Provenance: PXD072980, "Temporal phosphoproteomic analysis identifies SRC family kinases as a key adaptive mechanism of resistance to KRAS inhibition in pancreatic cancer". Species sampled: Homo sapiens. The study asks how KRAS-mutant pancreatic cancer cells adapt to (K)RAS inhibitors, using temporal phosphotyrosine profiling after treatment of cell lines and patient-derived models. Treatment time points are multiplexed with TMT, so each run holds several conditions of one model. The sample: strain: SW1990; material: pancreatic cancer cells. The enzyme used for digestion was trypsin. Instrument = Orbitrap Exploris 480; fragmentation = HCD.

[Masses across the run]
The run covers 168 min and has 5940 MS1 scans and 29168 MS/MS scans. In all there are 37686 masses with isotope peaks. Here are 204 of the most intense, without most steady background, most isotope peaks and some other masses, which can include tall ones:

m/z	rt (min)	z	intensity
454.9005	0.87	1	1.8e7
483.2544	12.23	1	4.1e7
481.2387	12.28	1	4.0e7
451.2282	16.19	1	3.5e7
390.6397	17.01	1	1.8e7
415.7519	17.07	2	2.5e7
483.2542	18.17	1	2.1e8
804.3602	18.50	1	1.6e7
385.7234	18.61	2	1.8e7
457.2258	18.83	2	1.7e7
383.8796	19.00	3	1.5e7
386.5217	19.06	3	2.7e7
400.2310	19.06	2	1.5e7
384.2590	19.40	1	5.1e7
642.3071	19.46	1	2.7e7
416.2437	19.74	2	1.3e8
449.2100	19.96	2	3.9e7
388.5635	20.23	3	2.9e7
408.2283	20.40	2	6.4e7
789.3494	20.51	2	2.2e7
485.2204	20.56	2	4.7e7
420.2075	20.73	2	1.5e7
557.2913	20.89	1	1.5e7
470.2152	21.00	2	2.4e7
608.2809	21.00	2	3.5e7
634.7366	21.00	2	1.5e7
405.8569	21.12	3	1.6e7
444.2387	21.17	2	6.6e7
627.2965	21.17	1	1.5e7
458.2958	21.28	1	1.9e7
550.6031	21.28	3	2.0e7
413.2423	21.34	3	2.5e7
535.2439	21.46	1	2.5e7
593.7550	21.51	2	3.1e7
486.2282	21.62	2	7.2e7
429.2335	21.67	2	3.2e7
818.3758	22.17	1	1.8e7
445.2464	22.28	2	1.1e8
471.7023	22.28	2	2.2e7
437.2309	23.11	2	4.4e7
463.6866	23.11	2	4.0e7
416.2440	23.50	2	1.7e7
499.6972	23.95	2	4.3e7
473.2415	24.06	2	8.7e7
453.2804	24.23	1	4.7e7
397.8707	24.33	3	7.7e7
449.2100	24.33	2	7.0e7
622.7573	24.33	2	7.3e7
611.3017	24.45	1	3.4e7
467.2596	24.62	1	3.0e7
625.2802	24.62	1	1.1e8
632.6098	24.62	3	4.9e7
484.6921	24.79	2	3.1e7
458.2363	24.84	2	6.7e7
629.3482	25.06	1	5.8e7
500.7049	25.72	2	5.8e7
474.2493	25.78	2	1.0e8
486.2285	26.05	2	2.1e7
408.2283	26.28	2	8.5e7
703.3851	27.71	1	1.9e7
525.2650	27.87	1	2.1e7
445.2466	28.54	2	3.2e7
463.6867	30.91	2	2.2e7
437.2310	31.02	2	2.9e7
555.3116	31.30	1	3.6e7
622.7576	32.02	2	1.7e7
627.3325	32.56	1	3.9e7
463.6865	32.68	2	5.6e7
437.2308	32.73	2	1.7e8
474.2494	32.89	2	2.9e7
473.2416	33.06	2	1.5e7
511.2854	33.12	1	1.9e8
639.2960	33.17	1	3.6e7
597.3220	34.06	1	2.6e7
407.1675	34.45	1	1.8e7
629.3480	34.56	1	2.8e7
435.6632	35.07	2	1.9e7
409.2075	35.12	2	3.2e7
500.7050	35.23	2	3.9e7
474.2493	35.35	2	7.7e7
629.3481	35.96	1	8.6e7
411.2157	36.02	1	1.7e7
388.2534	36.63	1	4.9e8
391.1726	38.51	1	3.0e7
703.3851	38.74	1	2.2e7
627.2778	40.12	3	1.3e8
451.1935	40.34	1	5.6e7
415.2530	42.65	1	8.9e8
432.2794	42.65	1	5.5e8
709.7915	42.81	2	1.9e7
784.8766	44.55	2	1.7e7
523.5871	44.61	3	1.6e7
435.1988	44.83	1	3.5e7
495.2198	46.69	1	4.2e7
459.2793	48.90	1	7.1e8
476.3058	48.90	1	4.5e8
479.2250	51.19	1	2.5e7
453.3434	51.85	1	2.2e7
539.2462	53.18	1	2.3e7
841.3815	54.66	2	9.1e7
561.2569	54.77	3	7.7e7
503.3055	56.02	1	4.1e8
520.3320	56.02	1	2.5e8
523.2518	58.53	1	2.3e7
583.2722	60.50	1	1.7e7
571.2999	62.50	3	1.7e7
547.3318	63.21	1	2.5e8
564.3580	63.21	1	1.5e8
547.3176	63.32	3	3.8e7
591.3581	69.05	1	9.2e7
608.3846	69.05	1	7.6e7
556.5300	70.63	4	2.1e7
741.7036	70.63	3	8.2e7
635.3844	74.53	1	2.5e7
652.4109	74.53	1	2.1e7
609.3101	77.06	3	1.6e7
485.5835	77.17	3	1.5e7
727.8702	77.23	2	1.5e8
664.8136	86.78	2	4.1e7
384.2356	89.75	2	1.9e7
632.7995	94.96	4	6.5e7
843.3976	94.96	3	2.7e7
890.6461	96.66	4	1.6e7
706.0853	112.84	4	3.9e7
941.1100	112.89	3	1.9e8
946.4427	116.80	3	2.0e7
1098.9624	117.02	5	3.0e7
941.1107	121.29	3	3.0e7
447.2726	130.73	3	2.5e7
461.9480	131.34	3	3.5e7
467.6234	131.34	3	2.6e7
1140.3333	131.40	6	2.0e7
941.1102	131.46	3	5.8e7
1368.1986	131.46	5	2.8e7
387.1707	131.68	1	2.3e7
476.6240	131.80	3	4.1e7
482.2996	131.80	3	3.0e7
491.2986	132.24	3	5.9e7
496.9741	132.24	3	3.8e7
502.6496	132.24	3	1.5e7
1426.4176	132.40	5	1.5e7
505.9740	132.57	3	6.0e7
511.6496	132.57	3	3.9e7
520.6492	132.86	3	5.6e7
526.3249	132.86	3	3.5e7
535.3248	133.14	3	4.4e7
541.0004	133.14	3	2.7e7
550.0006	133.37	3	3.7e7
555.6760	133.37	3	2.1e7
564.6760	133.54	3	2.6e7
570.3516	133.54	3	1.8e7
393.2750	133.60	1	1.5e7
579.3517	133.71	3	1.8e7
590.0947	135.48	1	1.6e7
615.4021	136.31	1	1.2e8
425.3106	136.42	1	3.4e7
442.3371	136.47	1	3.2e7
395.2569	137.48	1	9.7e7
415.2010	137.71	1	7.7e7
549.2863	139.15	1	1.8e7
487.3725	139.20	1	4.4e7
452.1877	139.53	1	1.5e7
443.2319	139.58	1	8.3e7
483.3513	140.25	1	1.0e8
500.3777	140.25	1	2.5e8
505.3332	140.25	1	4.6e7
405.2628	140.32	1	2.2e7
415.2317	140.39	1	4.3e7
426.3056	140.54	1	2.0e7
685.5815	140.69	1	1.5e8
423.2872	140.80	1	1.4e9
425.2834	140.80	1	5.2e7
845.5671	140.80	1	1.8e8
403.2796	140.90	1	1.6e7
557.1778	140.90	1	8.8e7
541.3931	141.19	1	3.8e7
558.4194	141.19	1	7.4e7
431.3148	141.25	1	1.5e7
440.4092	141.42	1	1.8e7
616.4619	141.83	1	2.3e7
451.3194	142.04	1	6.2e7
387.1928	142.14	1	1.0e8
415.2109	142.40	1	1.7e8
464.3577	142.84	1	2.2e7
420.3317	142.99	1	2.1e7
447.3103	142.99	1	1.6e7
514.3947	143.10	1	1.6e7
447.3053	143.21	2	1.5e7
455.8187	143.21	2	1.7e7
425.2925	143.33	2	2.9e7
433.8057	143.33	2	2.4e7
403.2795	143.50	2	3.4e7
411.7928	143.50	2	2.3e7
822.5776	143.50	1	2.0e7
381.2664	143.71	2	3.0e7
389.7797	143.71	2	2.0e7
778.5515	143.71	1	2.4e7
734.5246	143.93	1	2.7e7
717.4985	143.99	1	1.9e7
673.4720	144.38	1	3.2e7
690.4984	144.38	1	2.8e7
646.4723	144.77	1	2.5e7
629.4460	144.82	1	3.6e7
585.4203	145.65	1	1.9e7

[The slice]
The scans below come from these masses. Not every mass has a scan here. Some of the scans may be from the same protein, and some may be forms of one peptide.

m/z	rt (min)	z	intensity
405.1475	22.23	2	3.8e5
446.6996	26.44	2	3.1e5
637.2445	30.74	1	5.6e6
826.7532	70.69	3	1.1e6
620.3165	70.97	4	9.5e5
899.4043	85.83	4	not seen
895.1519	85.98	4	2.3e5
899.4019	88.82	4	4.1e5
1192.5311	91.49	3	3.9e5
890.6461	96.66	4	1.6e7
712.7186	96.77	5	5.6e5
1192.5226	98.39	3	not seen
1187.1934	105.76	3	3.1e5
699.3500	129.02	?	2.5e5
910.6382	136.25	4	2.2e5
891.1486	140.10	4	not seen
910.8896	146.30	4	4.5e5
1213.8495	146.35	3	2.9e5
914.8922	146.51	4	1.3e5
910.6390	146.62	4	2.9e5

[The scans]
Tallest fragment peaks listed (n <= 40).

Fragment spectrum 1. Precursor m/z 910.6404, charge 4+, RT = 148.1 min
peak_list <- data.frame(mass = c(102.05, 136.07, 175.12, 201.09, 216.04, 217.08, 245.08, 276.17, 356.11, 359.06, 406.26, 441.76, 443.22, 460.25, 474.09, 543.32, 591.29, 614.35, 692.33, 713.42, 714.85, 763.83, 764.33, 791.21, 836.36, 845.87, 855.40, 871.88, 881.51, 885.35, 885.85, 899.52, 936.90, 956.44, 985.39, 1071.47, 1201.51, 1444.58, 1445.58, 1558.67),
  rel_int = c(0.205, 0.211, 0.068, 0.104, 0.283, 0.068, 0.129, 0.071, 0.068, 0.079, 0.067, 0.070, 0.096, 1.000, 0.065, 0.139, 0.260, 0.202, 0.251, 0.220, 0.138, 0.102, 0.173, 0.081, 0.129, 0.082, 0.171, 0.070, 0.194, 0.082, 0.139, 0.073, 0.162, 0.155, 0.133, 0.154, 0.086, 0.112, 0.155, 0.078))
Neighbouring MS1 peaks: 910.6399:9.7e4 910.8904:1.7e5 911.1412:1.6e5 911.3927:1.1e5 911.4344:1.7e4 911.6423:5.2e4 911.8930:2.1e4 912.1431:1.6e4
Candidate sequences:
1. [TMTpro]-THAVSVSET[Phospho]DDY[Phospho]AEIIDEEDTYTMPSTR [weak, 50%]
2. [TMTpro]-THAVSVS[Phospho]ETDDY[Phospho]AEIIDEEDTYTMPSTR [weak, 45%]
From: Focal adhesion kinase 1 (PTK2, Q05397)
Peak annotations for the leading candidate:
ion	m/z
y1+	175.12
y2+	276.17
y4+	460.25
y5+	591.29
y6+	692.33
y7+	855.40
y8+	956.44
y9+	1071.47
y12+	1444.58
b1+	406.26
b2+	543.32
b3+	614.35
b4+	713.42
b6+	899.52
b11++	763.83
b12++	885.35
b14++	985.39
y4-NH3+	443.22
b6-H2O+	881.51
b11-H3PO4++	714.85
b12-H3PO4++	836.36
b13-H3PO4++	871.88
internal AE	201.09
internal SE	217.08
internal DE	245.08
internal DY[Phospho]	359.06
internal DDY[Phospho]	474.09
imm E	102.05
imm Y	136.07
imm Y(ph)	216.04
b11++ isotope	764.33
b12++ isotope	885.85
y12+ isotope	1445.58

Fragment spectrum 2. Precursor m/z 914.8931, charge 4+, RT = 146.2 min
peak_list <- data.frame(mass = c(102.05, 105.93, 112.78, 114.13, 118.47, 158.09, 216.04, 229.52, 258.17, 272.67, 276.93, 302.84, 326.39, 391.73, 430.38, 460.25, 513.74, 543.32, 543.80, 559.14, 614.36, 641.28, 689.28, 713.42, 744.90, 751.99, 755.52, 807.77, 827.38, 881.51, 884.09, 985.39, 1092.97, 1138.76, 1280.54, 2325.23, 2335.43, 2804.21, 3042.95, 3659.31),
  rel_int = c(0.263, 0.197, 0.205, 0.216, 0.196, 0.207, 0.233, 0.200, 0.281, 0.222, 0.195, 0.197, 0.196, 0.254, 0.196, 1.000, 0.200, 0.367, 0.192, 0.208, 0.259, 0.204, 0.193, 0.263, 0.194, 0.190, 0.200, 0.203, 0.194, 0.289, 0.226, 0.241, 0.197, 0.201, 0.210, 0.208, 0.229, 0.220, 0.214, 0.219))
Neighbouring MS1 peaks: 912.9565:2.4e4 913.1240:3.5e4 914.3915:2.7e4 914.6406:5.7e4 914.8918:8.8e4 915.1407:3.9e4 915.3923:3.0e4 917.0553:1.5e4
Candidate sequences:
1. [TMTpro]-THAVS[Phospho]VSETDDY[Phospho]AEIIDEEDTYTM[Oxidation]PSTR via the M+1 peak [weak, 45%]
2. [TMTpro]-THAVS[Phospho]VSETDDYAEIIDEEDTY[Phospho]TM[Oxidation]PSTR via the M+1 peak [very weak, 10%]
3. [TMTpro]-THAVSVSETDDY[Phospho]AEIIDEEDTY[Phospho]TM[Oxidation]PSTR via the M+1 peak [very weak, 5%]
4. [TMTpro]-THAVS[Phospho]VSET[Phospho]DDYAEIIDEEDTYTM[Oxidation]PSTR via the M+1 peak [very weak, 5%]
From: Focal adhesion kinase 1 (PTK2, Q05397), if the peptide is right
Peak annotations for the leading candidate:
ion	m/z
y4+	460.25
b2+	543.32
b3+	614.36
b4+	713.42
b14++	985.39
y1-NH3+	158.09
b5-H3PO4++	391.73
b6-H3PO4+	881.51
internal DY[Phospho]AE	559.14
imm E	102.05
imm Y(ph)	216.04

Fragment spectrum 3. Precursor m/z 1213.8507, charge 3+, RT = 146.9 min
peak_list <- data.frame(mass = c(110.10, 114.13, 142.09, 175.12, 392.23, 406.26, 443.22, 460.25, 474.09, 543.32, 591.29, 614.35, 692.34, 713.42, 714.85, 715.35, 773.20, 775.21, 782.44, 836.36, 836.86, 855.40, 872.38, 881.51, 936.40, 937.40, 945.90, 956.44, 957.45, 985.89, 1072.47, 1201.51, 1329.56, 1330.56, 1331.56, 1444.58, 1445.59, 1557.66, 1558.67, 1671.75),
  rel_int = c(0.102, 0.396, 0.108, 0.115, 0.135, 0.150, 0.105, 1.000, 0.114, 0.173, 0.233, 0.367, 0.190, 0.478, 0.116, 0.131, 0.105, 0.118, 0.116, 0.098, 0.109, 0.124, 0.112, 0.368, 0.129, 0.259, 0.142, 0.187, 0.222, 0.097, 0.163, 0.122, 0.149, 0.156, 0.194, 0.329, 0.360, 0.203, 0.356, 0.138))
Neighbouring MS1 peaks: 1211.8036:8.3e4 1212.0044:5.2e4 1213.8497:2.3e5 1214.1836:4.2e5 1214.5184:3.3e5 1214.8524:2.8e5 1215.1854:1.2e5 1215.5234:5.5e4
Candidate sequences:
1. [TMTpro]-THAVS[Phospho]VSETDDY[Phospho]AEIIDEEDTYTMPSTR [very weak, 35%]
2. [TMTpro]-THAVSVS[Phospho]ETDDY[Phospho]AEIIDEEDTYTMPSTR [very weak, 35%]
3. [TMTpro]-THAVSVSET[Phospho]DDY[Phospho]AEIIDEEDTYTMPSTR [very weak, 30%]
From: Focal adhesion kinase 1 (PTK2, Q05397)
Peak annotations for the leading candidate:
ion	m/z
y1+	175.12
y4+	460.25
y5+	591.29
y6+	692.34
y7+	855.40
y8+	956.44
y11+	1329.56
y12+	1444.58
y13+	1557.66
b1+	406.26
b2+	543.32
b3+	614.35
b4+	713.42
y4-NH3+	443.22
b5-H3PO4+	782.44
b6-H3PO4+	881.51
b11-H3PO4++	714.85
b12-H3PO4++	836.36
b14-H3PO4++	936.40
internal DDY[Phospho]	474.09
b11-H3PO4++ isotope	715.35
b12-H3PO4++ isotope	836.86
y8+ isotope	957.45
y11+ isotope	1330.56
y11+ 2nd isotope	1331.56
y12+ isotope	1445.59
y13+ isotope	1558.67

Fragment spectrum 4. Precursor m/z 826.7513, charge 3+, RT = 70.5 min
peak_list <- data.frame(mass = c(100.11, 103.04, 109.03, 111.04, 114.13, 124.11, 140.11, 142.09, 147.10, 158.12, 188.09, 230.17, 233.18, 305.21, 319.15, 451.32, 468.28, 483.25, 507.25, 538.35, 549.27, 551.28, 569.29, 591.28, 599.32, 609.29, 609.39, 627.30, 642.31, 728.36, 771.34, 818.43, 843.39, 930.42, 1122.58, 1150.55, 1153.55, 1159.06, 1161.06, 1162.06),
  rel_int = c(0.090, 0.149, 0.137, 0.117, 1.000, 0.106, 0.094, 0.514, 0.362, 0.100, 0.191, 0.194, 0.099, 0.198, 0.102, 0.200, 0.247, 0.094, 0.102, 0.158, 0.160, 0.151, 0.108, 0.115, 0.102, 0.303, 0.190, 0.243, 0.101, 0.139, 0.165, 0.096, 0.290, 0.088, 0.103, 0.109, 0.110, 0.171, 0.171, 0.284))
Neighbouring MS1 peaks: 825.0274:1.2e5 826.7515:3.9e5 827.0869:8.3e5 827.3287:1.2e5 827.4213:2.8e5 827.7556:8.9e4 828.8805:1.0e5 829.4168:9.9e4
Candidate sequences:
1. [TMTpro]-YMEDSTY[Phospho]YK[TMTpro]ASK[TMTpro] [weak, 60%]
2. [TMTpro]-YMEDSTYY[Phospho]K[TMTpro]ASK[TMTpro] [very weak, 30%]
From: Focal adhesion kinase 1 (PTK2, Q05397)
Peak annotations for the leading candidate:
ion	m/z
y1+	451.32
y2+	538.35
y3+	609.39
y8++	818.43
b1+	468.28
b2+	599.32
b3+	728.36
b4+	843.39
b5+	930.42
intact tag	305.21

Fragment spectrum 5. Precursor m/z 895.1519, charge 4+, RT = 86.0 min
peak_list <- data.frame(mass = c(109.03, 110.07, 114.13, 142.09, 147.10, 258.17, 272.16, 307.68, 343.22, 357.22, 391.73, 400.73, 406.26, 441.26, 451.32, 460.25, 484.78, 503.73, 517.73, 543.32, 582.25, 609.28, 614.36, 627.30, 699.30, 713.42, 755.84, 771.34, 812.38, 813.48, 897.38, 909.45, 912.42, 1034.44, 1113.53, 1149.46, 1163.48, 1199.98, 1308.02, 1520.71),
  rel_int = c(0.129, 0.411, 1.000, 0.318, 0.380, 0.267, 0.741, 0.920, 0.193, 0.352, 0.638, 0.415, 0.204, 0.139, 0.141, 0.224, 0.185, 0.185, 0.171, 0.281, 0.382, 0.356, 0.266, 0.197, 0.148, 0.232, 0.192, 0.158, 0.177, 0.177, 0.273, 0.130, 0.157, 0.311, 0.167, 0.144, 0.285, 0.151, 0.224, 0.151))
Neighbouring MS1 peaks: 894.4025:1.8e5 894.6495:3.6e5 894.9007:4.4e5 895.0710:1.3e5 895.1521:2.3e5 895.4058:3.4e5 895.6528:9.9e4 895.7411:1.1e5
Candidate sequences:
1. [TMTpro]-THAVSVSETDDYAEIIDEEDTY[Phospho]TM[Oxidation]PSTR via the M+2 peak [very weak, 35%]
2. [TMTpro]-THAVSVSETDDY[Phospho]AEIIDEEDTYTM[Oxidation]PSTR via the M+2 peak [very weak, 20%]
3. [TMTpro]-THAVS[Phospho]VSETDDYAEIIDEEDTYTM[Oxidation]PSTR via the M+2 peak [very weak, 5%]
From: Focal adhesion kinase 1 (PTK2, Q05397), if the peptide is right
Peak annotations for the leading candidate:
ion	m/z
y4+	460.25
b1+	406.26
b2+	543.32
b2++	272.16
b3+	614.36
b3++	307.68
b4+	713.42
b4++	357.22
b5++	400.73
b5-H2O++	391.73
b6-H2O++	441.26
b7-H2O++	484.78
imm H	110.07

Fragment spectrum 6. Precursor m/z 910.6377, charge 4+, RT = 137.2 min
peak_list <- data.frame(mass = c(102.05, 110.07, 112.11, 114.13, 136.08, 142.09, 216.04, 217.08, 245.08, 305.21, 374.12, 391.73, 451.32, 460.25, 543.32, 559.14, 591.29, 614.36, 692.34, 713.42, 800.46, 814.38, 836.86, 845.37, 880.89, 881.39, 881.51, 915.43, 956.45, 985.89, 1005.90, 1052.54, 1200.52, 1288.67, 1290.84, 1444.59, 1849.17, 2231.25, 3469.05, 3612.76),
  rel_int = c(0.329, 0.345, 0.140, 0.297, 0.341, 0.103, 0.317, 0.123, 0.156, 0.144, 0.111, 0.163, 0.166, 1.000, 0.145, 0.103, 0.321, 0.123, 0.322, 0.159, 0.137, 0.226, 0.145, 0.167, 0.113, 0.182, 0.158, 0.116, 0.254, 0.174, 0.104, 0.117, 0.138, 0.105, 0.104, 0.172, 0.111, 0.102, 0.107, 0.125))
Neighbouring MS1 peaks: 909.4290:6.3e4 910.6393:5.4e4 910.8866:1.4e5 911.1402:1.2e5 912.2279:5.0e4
Candidate sequences:
1. [TMTpro]-THAVSVSET[Phospho]DDY[Phospho]AEIIDEEDTYTMPSTR [very weak, 35%]
2. [TMTpro]-THAVSVS[Phospho]ETDDY[Phospho]AEIIDEEDTYTMPSTR [very weak, 30%]
3. [TMTpro]-THAVS[Phospho]VSETDDY[Phospho]AEIIDEEDTYTMPSTR [very weak, 15%]
From: Focal adhesion kinase 1 (PTK2, Q05397), if the peptide is right
Peak annotations for the leading candidate:
ion	m/z
y4+	460.25
y5+	591.29
y6+	692.34
y8+	956.45
y10+	1200.52
y12+	1444.59
b2+	543.32
b3+	614.36
b4+	713.42
b5+	800.46
b5-H2O++	391.73
b6-H2O+	881.51
internal SE	217.08
internal DE	245.08
internal DEE	374.12
internal DY[Phospho]AE	559.14
imm E	102.05
imm H	110.07
imm Y	136.08
imm Y(ph)	216.04
intact tag	305.21

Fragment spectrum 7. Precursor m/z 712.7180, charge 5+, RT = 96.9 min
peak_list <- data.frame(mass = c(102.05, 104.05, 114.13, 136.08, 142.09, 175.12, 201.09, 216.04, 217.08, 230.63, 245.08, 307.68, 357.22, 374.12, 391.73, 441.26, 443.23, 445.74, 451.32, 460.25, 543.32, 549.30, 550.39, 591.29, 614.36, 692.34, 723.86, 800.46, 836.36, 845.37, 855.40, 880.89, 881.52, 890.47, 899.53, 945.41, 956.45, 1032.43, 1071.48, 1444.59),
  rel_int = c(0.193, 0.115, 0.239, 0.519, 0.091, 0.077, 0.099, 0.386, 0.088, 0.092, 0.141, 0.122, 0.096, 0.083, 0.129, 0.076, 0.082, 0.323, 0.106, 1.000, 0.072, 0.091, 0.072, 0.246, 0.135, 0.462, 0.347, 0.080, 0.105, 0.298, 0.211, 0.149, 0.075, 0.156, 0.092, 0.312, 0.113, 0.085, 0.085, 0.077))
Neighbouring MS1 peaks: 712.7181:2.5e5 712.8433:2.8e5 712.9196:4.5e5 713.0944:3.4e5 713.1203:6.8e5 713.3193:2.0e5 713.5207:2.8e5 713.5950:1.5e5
Candidate sequences:
1. [TMTpro]-THAVSVSETDDY[Phospho]AEIIDEEDTYTMPSTR [strong, 90%]
From: Focal adhesion kinase 1 (PTK2, Q05397)
Peak annotations:
ion	m/z
y1+	175.12
y4+	460.25
y4++	230.63
y5+	591.29
y6+	692.34
y7+	855.40
y8+	956.45
y9+	1071.48
y12+	1444.59
b2+	543.32
b3+	614.36
b3++	307.68
b4++	357.22
b5+	800.46
b6+	899.53
b11++	723.86
b12++	845.37
b13++	880.89
b14++	945.41
y4-NH3+	443.23
b5-H2O++	391.73
b6-H2O+	881.52
b6-H2O++	441.26
b8-H2O++	549.30
b12-H2O++	836.36
internal AE	201.09
internal SE	217.08
internal DE	245.08
internal DEE	374.12
imm E	102.05
imm M	104.05
imm Y	136.08
imm Y(ph)	216.04

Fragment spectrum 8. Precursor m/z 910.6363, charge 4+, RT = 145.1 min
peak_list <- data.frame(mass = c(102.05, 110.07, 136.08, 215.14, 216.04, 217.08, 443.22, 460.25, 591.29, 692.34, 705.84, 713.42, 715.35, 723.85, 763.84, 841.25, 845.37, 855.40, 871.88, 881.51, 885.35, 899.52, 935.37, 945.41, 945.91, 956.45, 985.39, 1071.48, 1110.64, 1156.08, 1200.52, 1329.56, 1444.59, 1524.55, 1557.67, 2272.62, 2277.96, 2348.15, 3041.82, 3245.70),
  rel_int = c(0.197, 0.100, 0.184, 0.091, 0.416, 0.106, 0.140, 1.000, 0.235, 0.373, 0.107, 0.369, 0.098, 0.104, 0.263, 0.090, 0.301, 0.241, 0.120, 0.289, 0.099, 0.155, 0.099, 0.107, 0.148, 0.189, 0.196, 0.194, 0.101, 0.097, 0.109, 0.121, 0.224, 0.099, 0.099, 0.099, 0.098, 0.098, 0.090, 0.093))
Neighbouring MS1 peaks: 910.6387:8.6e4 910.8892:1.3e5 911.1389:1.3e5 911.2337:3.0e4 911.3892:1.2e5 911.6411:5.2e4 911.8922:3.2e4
Relative to scan 7, this peptide measures about 79.96 Da heavier. Recurring here: that scan's b6+, y4+, y5+, y6+, y7+, y8+, y9+ and y12+. Moved by the same mass, divided by the ion's charge: that scan's b11++ to 763.84, b12++ to 885.35, b14++ to 985.39.
Candidate sequences:
1. [TMTpro]-THAVSVSET[Phospho]DDY[Phospho]AEIIDEEDTYTMPSTR [weak, 50%]
2. [TMTpro]-THAVSVS[Phospho]ETDDY[Phospho]AEIIDEEDTYTMPSTR [weak, 45%]
From: Focal adhesion kinase 1 (PTK2, Q05397)
Peak annotations for the leading candidate:
ion	m/z
y4+	460.25
y5+	591.29
y6+	692.34
y7+	855.40
y8+	956.45
y9+	1071.48
y10+	1200.52
y11+	1329.56
y12+	1444.59
y13+	1557.67
b4+	713.42
b6+	899.52
b11++	763.84
b12++	885.35
b14++	985.39
y4-NH3+	443.22
b6-H2O+	881.51
b13-H3PO4++	871.88
internal SE	217.08
imm E	102.05
imm H	110.07
imm Y	136.08
imm Y(ph)	216.04

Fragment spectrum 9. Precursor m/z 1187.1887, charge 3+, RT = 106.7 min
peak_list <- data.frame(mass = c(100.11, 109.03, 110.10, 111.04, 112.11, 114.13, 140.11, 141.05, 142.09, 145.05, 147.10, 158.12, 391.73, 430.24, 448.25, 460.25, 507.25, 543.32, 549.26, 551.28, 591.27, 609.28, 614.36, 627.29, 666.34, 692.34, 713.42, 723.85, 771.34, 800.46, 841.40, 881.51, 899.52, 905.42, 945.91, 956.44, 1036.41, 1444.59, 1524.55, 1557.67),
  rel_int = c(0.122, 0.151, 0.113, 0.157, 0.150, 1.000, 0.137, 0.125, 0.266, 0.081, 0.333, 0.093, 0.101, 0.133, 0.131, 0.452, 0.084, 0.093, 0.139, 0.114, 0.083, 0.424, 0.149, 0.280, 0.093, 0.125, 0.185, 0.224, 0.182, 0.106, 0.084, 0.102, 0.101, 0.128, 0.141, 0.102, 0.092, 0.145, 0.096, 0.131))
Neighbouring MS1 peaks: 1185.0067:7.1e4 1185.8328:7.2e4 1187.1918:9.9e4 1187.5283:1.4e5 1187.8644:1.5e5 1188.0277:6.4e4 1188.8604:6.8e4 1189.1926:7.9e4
Candidate sequences:
1. [TMTpro]-THAVSVSETDDY[Phospho]AEIIDEEDTYTMPSTR [weak, 45%]
2. [TMTpro]-THAVSVSETDDYAEIIDEEDTY[Phospho]TMPSTR [weak, 45%]
From: Focal adhesion kinase 1 (PTK2, Q05397)
Peak annotations for the leading candidate:
ion	m/z
y4+	460.25
y6+	692.34
y8+	956.44
y12+	1444.59
y13+	1557.67
b2+	543.32
b3+	614.36
b4+	713.42
b5+	800.46
b6+	899.52
b10++	666.34
b11++	723.85
b5-H2O++	391.73
b6-H2O+	881.51

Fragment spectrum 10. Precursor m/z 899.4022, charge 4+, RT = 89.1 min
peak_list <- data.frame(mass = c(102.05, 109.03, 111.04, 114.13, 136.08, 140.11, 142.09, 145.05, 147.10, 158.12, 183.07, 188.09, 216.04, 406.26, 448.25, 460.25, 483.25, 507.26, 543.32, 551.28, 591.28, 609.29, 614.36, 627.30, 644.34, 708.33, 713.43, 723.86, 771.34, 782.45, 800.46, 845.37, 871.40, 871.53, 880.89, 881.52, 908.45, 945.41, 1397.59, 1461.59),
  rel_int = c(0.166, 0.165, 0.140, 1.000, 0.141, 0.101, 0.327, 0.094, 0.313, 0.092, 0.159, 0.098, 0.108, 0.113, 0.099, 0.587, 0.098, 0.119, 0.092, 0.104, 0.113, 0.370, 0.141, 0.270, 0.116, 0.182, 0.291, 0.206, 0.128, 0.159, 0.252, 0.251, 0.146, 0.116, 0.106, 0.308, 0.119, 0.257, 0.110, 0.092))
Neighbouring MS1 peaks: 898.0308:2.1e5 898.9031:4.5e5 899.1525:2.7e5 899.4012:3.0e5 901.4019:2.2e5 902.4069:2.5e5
Relative to scan 7, this peptide measures about 35.03 Da heavier. Recurring here: that scan's b2+, b3+, b5+ and b11++.
Candidate sequences:
1. [TMTpro]-THAVSVSETDDYAEIIDEEDTYTMPSTRD [weak, 60%]
From: Focal adhesion kinase 1 (PTK2, Q05397), if the peptide is right
Peak annotations:
ion	m/z
b1+	406.26
b2+	543.32
b3+	614.36
b4+	713.43
b5+	800.46
b11++	723.86
b5-H2O+	782.45
b6-H2O+	881.52
imm E	102.05
imm Y	136.08

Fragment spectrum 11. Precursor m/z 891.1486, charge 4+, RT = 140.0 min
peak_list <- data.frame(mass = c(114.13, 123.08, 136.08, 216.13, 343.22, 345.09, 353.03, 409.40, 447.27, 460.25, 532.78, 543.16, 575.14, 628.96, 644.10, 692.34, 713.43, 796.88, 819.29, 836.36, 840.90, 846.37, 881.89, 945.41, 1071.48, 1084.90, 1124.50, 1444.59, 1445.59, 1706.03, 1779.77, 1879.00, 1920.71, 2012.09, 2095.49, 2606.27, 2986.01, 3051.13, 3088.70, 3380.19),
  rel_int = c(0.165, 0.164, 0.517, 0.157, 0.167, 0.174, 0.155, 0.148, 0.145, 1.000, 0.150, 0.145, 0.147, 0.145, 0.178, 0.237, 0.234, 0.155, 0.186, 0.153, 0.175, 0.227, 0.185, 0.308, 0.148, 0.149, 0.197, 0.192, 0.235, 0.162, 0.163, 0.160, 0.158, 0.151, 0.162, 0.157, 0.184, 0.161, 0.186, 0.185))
Candidate sequences:
1. [TMTpro]-THAVSVSETDDY[Phospho]AEIIDEEDTYTMPSTR via the M+2 peak [weak, 55%]
From: Focal adhesion kinase 1 (PTK2, Q05397), if the peptide is right
Peak annotations:
ion	m/z
y4+	460.25
y6+	692.34
y9+	1071.48
y12+	1444.59
b4+	713.43
b14++	945.41
b12-H2O++	836.36
internal TDDY[Phospho]	575.14
imm Y	136.08
y12+ isotope	1445.59

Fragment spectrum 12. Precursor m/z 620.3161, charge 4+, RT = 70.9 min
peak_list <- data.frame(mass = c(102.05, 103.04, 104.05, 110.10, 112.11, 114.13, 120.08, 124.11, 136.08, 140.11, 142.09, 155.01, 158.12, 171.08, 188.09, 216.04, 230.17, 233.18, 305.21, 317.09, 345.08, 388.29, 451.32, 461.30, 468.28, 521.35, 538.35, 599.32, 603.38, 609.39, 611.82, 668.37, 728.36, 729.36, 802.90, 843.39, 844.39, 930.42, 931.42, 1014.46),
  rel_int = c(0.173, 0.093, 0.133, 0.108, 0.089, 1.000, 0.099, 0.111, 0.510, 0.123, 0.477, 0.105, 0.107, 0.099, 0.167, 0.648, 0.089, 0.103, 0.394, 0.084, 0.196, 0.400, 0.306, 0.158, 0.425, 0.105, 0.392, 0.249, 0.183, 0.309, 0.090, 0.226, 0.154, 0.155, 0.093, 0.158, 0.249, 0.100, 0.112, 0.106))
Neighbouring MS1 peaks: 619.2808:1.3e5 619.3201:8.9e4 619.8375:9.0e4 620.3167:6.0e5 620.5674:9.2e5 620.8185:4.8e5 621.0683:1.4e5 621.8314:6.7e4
Candidate sequences:
1. [TMTpro]-YMEDSTY[Phospho]YK[TMTpro]ASK[TMTpro] [weak, 55%]
2. [TMTpro]-YMEDSTYY[Phospho]K[TMTpro]ASK[TMTpro] [very weak, 35%]
3. [TMTpro]-YMEDST[Phospho]YYK[TMTpro]ASK[TMTpro] [very weak, 10%]
From: Focal adhesion kinase 1 (PTK2, Q05397)
Peak annotations for the leading candidate:
ion	m/z
y1+	451.32
y2+	538.35
y3+	609.39
y4++	521.35
b1+	468.28
b2+	599.32
b3+	728.36
b4+	843.39
b5+	930.42
b11++	1014.46
imm E	102.05
imm M	104.05
imm Y	136.08
imm Y(ph)	216.04
intact tag	305.21
b5+ isotope	931.42

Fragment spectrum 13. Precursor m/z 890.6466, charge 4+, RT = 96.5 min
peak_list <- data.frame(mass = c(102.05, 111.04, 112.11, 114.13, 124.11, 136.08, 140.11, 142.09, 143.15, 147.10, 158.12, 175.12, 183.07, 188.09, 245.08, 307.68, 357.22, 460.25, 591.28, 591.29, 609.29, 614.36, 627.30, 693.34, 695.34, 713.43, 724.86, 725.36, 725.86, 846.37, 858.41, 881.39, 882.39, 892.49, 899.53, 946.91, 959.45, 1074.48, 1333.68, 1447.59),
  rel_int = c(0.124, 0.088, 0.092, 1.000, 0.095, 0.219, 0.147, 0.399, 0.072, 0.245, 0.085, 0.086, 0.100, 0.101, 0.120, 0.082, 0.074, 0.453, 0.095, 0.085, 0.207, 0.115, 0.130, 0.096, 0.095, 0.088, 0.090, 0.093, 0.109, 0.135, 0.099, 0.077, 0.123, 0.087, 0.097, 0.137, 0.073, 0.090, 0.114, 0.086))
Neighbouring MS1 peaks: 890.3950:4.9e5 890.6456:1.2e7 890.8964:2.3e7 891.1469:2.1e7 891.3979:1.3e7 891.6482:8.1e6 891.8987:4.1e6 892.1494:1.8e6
Candidate sequences:
1. [TMTpro]-THAVSVSETDDYAEIIDEEDTY[Phospho]TMPSTR [very weak, 35%]
2. [TMTpro]-THAVSVSETDDY[Phospho]AEIIDEEDTYTMPSTR [very weak, 20%]
From: Focal adhesion kinase 1 (PTK2, Q05397), if the peptide is right
Peak annotations for the leading candidate:
ion	m/z
y1+	175.12
y4+	460.25
y5+	591.29
b3+	614.36
b3++	307.68
b4+	713.43
b4++	357.22
b6+	899.53
imm E	102.05
imm Y	136.08

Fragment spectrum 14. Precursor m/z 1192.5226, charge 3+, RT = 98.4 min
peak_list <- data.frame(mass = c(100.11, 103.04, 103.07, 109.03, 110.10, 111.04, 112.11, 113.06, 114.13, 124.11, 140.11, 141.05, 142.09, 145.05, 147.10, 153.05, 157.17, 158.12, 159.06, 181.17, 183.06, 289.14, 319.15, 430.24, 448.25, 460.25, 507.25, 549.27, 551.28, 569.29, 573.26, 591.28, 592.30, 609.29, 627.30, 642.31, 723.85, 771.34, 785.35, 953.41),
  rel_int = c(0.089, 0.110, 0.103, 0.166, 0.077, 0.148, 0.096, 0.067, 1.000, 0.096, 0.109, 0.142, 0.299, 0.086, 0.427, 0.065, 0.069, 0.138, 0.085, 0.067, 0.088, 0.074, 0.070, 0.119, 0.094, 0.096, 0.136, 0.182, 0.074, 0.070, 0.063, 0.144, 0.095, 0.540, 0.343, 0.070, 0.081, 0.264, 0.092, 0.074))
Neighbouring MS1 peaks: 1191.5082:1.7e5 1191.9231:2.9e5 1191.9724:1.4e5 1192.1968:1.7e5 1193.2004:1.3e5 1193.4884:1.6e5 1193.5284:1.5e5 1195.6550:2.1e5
Candidate sequences:
1. [TMTpro]-THAVSVSETDDYAEIIDEEDTY[Phospho]TM[Oxidation]PSTR [very weak, 30%]
2. [TMTpro]-THAVSVSETDDY[Phospho]AEIIDEEDTYTM[Oxidation]PSTR [very weak, 25%]
From: Focal adhesion kinase 1 (PTK2, Q05397), if the peptide is right
Peak annotations for the leading candidate:
ion	m/z
y4+	460.25
b11++	723.85

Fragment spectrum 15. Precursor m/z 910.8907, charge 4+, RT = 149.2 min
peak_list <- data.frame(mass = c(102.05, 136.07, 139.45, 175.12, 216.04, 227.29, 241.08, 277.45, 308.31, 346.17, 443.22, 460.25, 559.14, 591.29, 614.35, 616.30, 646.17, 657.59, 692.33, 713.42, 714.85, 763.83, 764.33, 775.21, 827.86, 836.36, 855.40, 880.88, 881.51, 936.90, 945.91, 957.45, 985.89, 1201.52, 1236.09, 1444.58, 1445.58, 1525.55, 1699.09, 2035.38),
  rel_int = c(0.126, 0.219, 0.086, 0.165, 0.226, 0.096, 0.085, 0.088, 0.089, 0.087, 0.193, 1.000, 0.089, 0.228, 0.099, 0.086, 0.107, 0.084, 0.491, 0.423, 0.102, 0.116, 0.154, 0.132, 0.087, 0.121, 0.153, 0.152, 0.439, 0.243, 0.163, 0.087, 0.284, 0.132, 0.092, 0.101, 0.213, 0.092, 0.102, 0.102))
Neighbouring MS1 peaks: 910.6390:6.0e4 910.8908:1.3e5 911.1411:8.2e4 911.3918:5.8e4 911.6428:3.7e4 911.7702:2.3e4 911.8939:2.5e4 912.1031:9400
Candidate sequences:
1. [TMTpro]-THAVSVSET[Phospho]DDY[Phospho]AEIIDEEDTYTMPSTR via the M+1 peak [very weak, 35%]
2. [TMTpro]-THAVSVS[Phospho]ETDDY[Phospho]AEIIDEEDTYTMPSTR via the M+1 peak [very weak, 25%]
3. [TMTpro]-THAVS[Phospho]VSETDDY[Phospho]AEIIDEEDTYTMPSTR via the M+1 peak [very weak, 25%]
From: Focal adhesion kinase 1 (PTK2, Q05397)
Peak annotations for the leading candidate:
ion	m/z
y1+	175.12
y4+	460.25
y5+	591.29
y6+	692.33
y7+	855.40
y12+	1444.58
b3+	614.35
b4+	713.42
b11++	763.83
y3-NH3+	346.17
y4-NH3+	443.22
b6-H2O+	881.51
b11-H3PO4++	714.85
b12-H3PO4++	836.36
internal DY[Phospho]AE	559.14
imm E	102.05
imm Y	136.07
imm Y(ph)	216.04
b11++ isotope	764.33
y12+ isotope	1445.58

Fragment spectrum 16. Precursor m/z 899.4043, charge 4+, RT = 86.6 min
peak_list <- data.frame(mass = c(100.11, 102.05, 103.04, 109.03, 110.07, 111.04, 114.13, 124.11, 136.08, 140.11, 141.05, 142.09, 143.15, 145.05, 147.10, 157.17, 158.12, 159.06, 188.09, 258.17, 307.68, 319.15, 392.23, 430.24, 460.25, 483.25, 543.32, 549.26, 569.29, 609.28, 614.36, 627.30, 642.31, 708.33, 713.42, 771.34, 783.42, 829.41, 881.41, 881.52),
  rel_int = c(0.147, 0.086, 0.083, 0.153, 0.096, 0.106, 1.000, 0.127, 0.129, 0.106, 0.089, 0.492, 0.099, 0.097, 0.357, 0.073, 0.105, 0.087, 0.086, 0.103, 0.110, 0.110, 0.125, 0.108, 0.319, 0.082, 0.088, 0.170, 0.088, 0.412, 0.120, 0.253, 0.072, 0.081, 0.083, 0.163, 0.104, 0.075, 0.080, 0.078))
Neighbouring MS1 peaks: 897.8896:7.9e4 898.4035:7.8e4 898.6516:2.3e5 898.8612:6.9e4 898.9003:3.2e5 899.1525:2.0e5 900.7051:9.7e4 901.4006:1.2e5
Candidate sequences: no peptide assigned

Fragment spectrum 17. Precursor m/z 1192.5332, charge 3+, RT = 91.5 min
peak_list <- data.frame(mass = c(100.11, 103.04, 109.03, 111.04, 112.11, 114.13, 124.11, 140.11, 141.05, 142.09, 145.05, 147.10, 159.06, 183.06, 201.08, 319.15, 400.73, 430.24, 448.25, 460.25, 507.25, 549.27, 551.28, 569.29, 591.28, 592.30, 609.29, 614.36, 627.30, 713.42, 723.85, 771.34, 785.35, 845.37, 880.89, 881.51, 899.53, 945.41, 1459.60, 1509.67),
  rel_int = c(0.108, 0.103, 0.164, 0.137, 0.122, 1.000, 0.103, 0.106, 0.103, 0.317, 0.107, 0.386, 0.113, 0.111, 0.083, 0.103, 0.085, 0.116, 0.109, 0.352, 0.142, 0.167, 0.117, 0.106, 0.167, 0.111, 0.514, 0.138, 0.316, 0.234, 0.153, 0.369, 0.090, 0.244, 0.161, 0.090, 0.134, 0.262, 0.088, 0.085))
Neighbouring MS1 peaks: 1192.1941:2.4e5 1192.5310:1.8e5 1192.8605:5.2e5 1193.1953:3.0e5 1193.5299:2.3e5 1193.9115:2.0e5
Against scan 7, this peptide measures about 16.02 Da heavier. The peaks in common include that scan's b3+, b6+, b11++, b12++, b13++, b14++ and y4+.
Candidate sequences:
1. [TMTpro]-THAVSVSETDDY[Phospho]AEIIDEEDTYTM[Oxidation]PSTR [strong, 90%]
From: Focal adhesion kinase 1 (PTK2, Q05397)
Peak annotations:
ion	m/z
y4+	460.25
b3+	614.36
b4+	713.42
b5++	400.73
b6+	899.53
b11++	723.85
b12++	845.37
b13++	880.89
b14++	945.41
y13-CH4SO+	1509.67
b6-H2O+	881.51

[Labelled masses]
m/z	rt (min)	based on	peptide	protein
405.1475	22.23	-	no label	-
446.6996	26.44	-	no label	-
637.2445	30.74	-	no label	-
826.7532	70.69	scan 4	[TMTpro]-YMEDSTY[Phospho]YK[TMTpro]ASK[TMTpro] (site uncertain)	PTK2
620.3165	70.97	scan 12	[TMTpro]-YMEDSTY[Phospho]YK[TMTpro]ASK[TMTpro] (site uncertain)	PTK2
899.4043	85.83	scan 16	no label	-
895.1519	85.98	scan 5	[TMTpro]-THAVSVSETDDYAEIIDEEDTY[Phospho]TM[Oxidation]PSTR via the M+2 peak (only a guess)	PTK2, if the peptide is right
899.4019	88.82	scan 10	[TMTpro]-THAVSVSETDDYAEIIDEEDTYTMPSTRD (uncertain)	PTK2, if the peptide is right
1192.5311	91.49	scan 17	[TMTpro]-THAVSVSETDDY[Phospho]AEIIDEEDTYTM[Oxidation]PSTR	PTK2
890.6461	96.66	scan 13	[TMTpro]-THAVSVSETDDYAEIIDEEDTY[Phospho]TMPSTR (only a guess)	PTK2, if the peptide is right
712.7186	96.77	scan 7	[TMTpro]-THAVSVSETDDY[Phospho]AEIIDEEDTYTMPSTR	PTK2
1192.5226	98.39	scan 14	[TMTpro]-THAVSVSETDDYAEIIDEEDTY[Phospho]TM[Oxidation]PSTR (only a guess)	PTK2, if the peptide is right
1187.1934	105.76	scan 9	[TMTpro]-THAVSVSETDDY[Phospho]AEIIDEEDTYTMPSTR (site uncertain)	PTK2
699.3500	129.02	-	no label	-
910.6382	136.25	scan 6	[TMTpro]-THAVSVSET[Phospho]DDY[Phospho]AEIIDEEDTYTMPSTR (only a guess)	PTK2, if the peptide is right
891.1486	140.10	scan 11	[TMTpro]-THAVSVSETDDY[Phospho]AEIIDEEDTYTMPSTR via the M+2 peak (uncertain)	PTK2, if the peptide is right
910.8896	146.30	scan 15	[TMTpro]-THAVSVSET[Phospho]DDY[Phospho]AEIIDEEDTYTMPSTR via the M+1 peak (site uncertain)	PTK2
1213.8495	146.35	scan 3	[TMTpro]-THAVS[Phospho]VSETDDY[Phospho]AEIIDEEDTYTMPSTR (site uncertain)	PTK2
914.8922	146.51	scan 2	[TMTpro]-THAVS[Phospho]VSETDDY[Phospho]AEIIDEEDTYTM[Oxidation]PSTR via the M+1 peak (only a guess)	PTK2, if the peptide is right
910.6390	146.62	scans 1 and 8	[TMTpro]-THAVSVSET[Phospho]DDY[Phospho]AEIIDEEDTYTMPSTR (site uncertain)	PTK2

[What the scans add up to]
- Scans 1, 3, 4, 7, 8, 9, 12, 15 and 17: 2 peptides of Focal adhesion kinase 1 (PTK2, Q05397). These scans cover residues 386-413 and 570-581 of its 1052 residues. Scans 2, 5, 6, 10, 11, 13 and 14 may belong here too.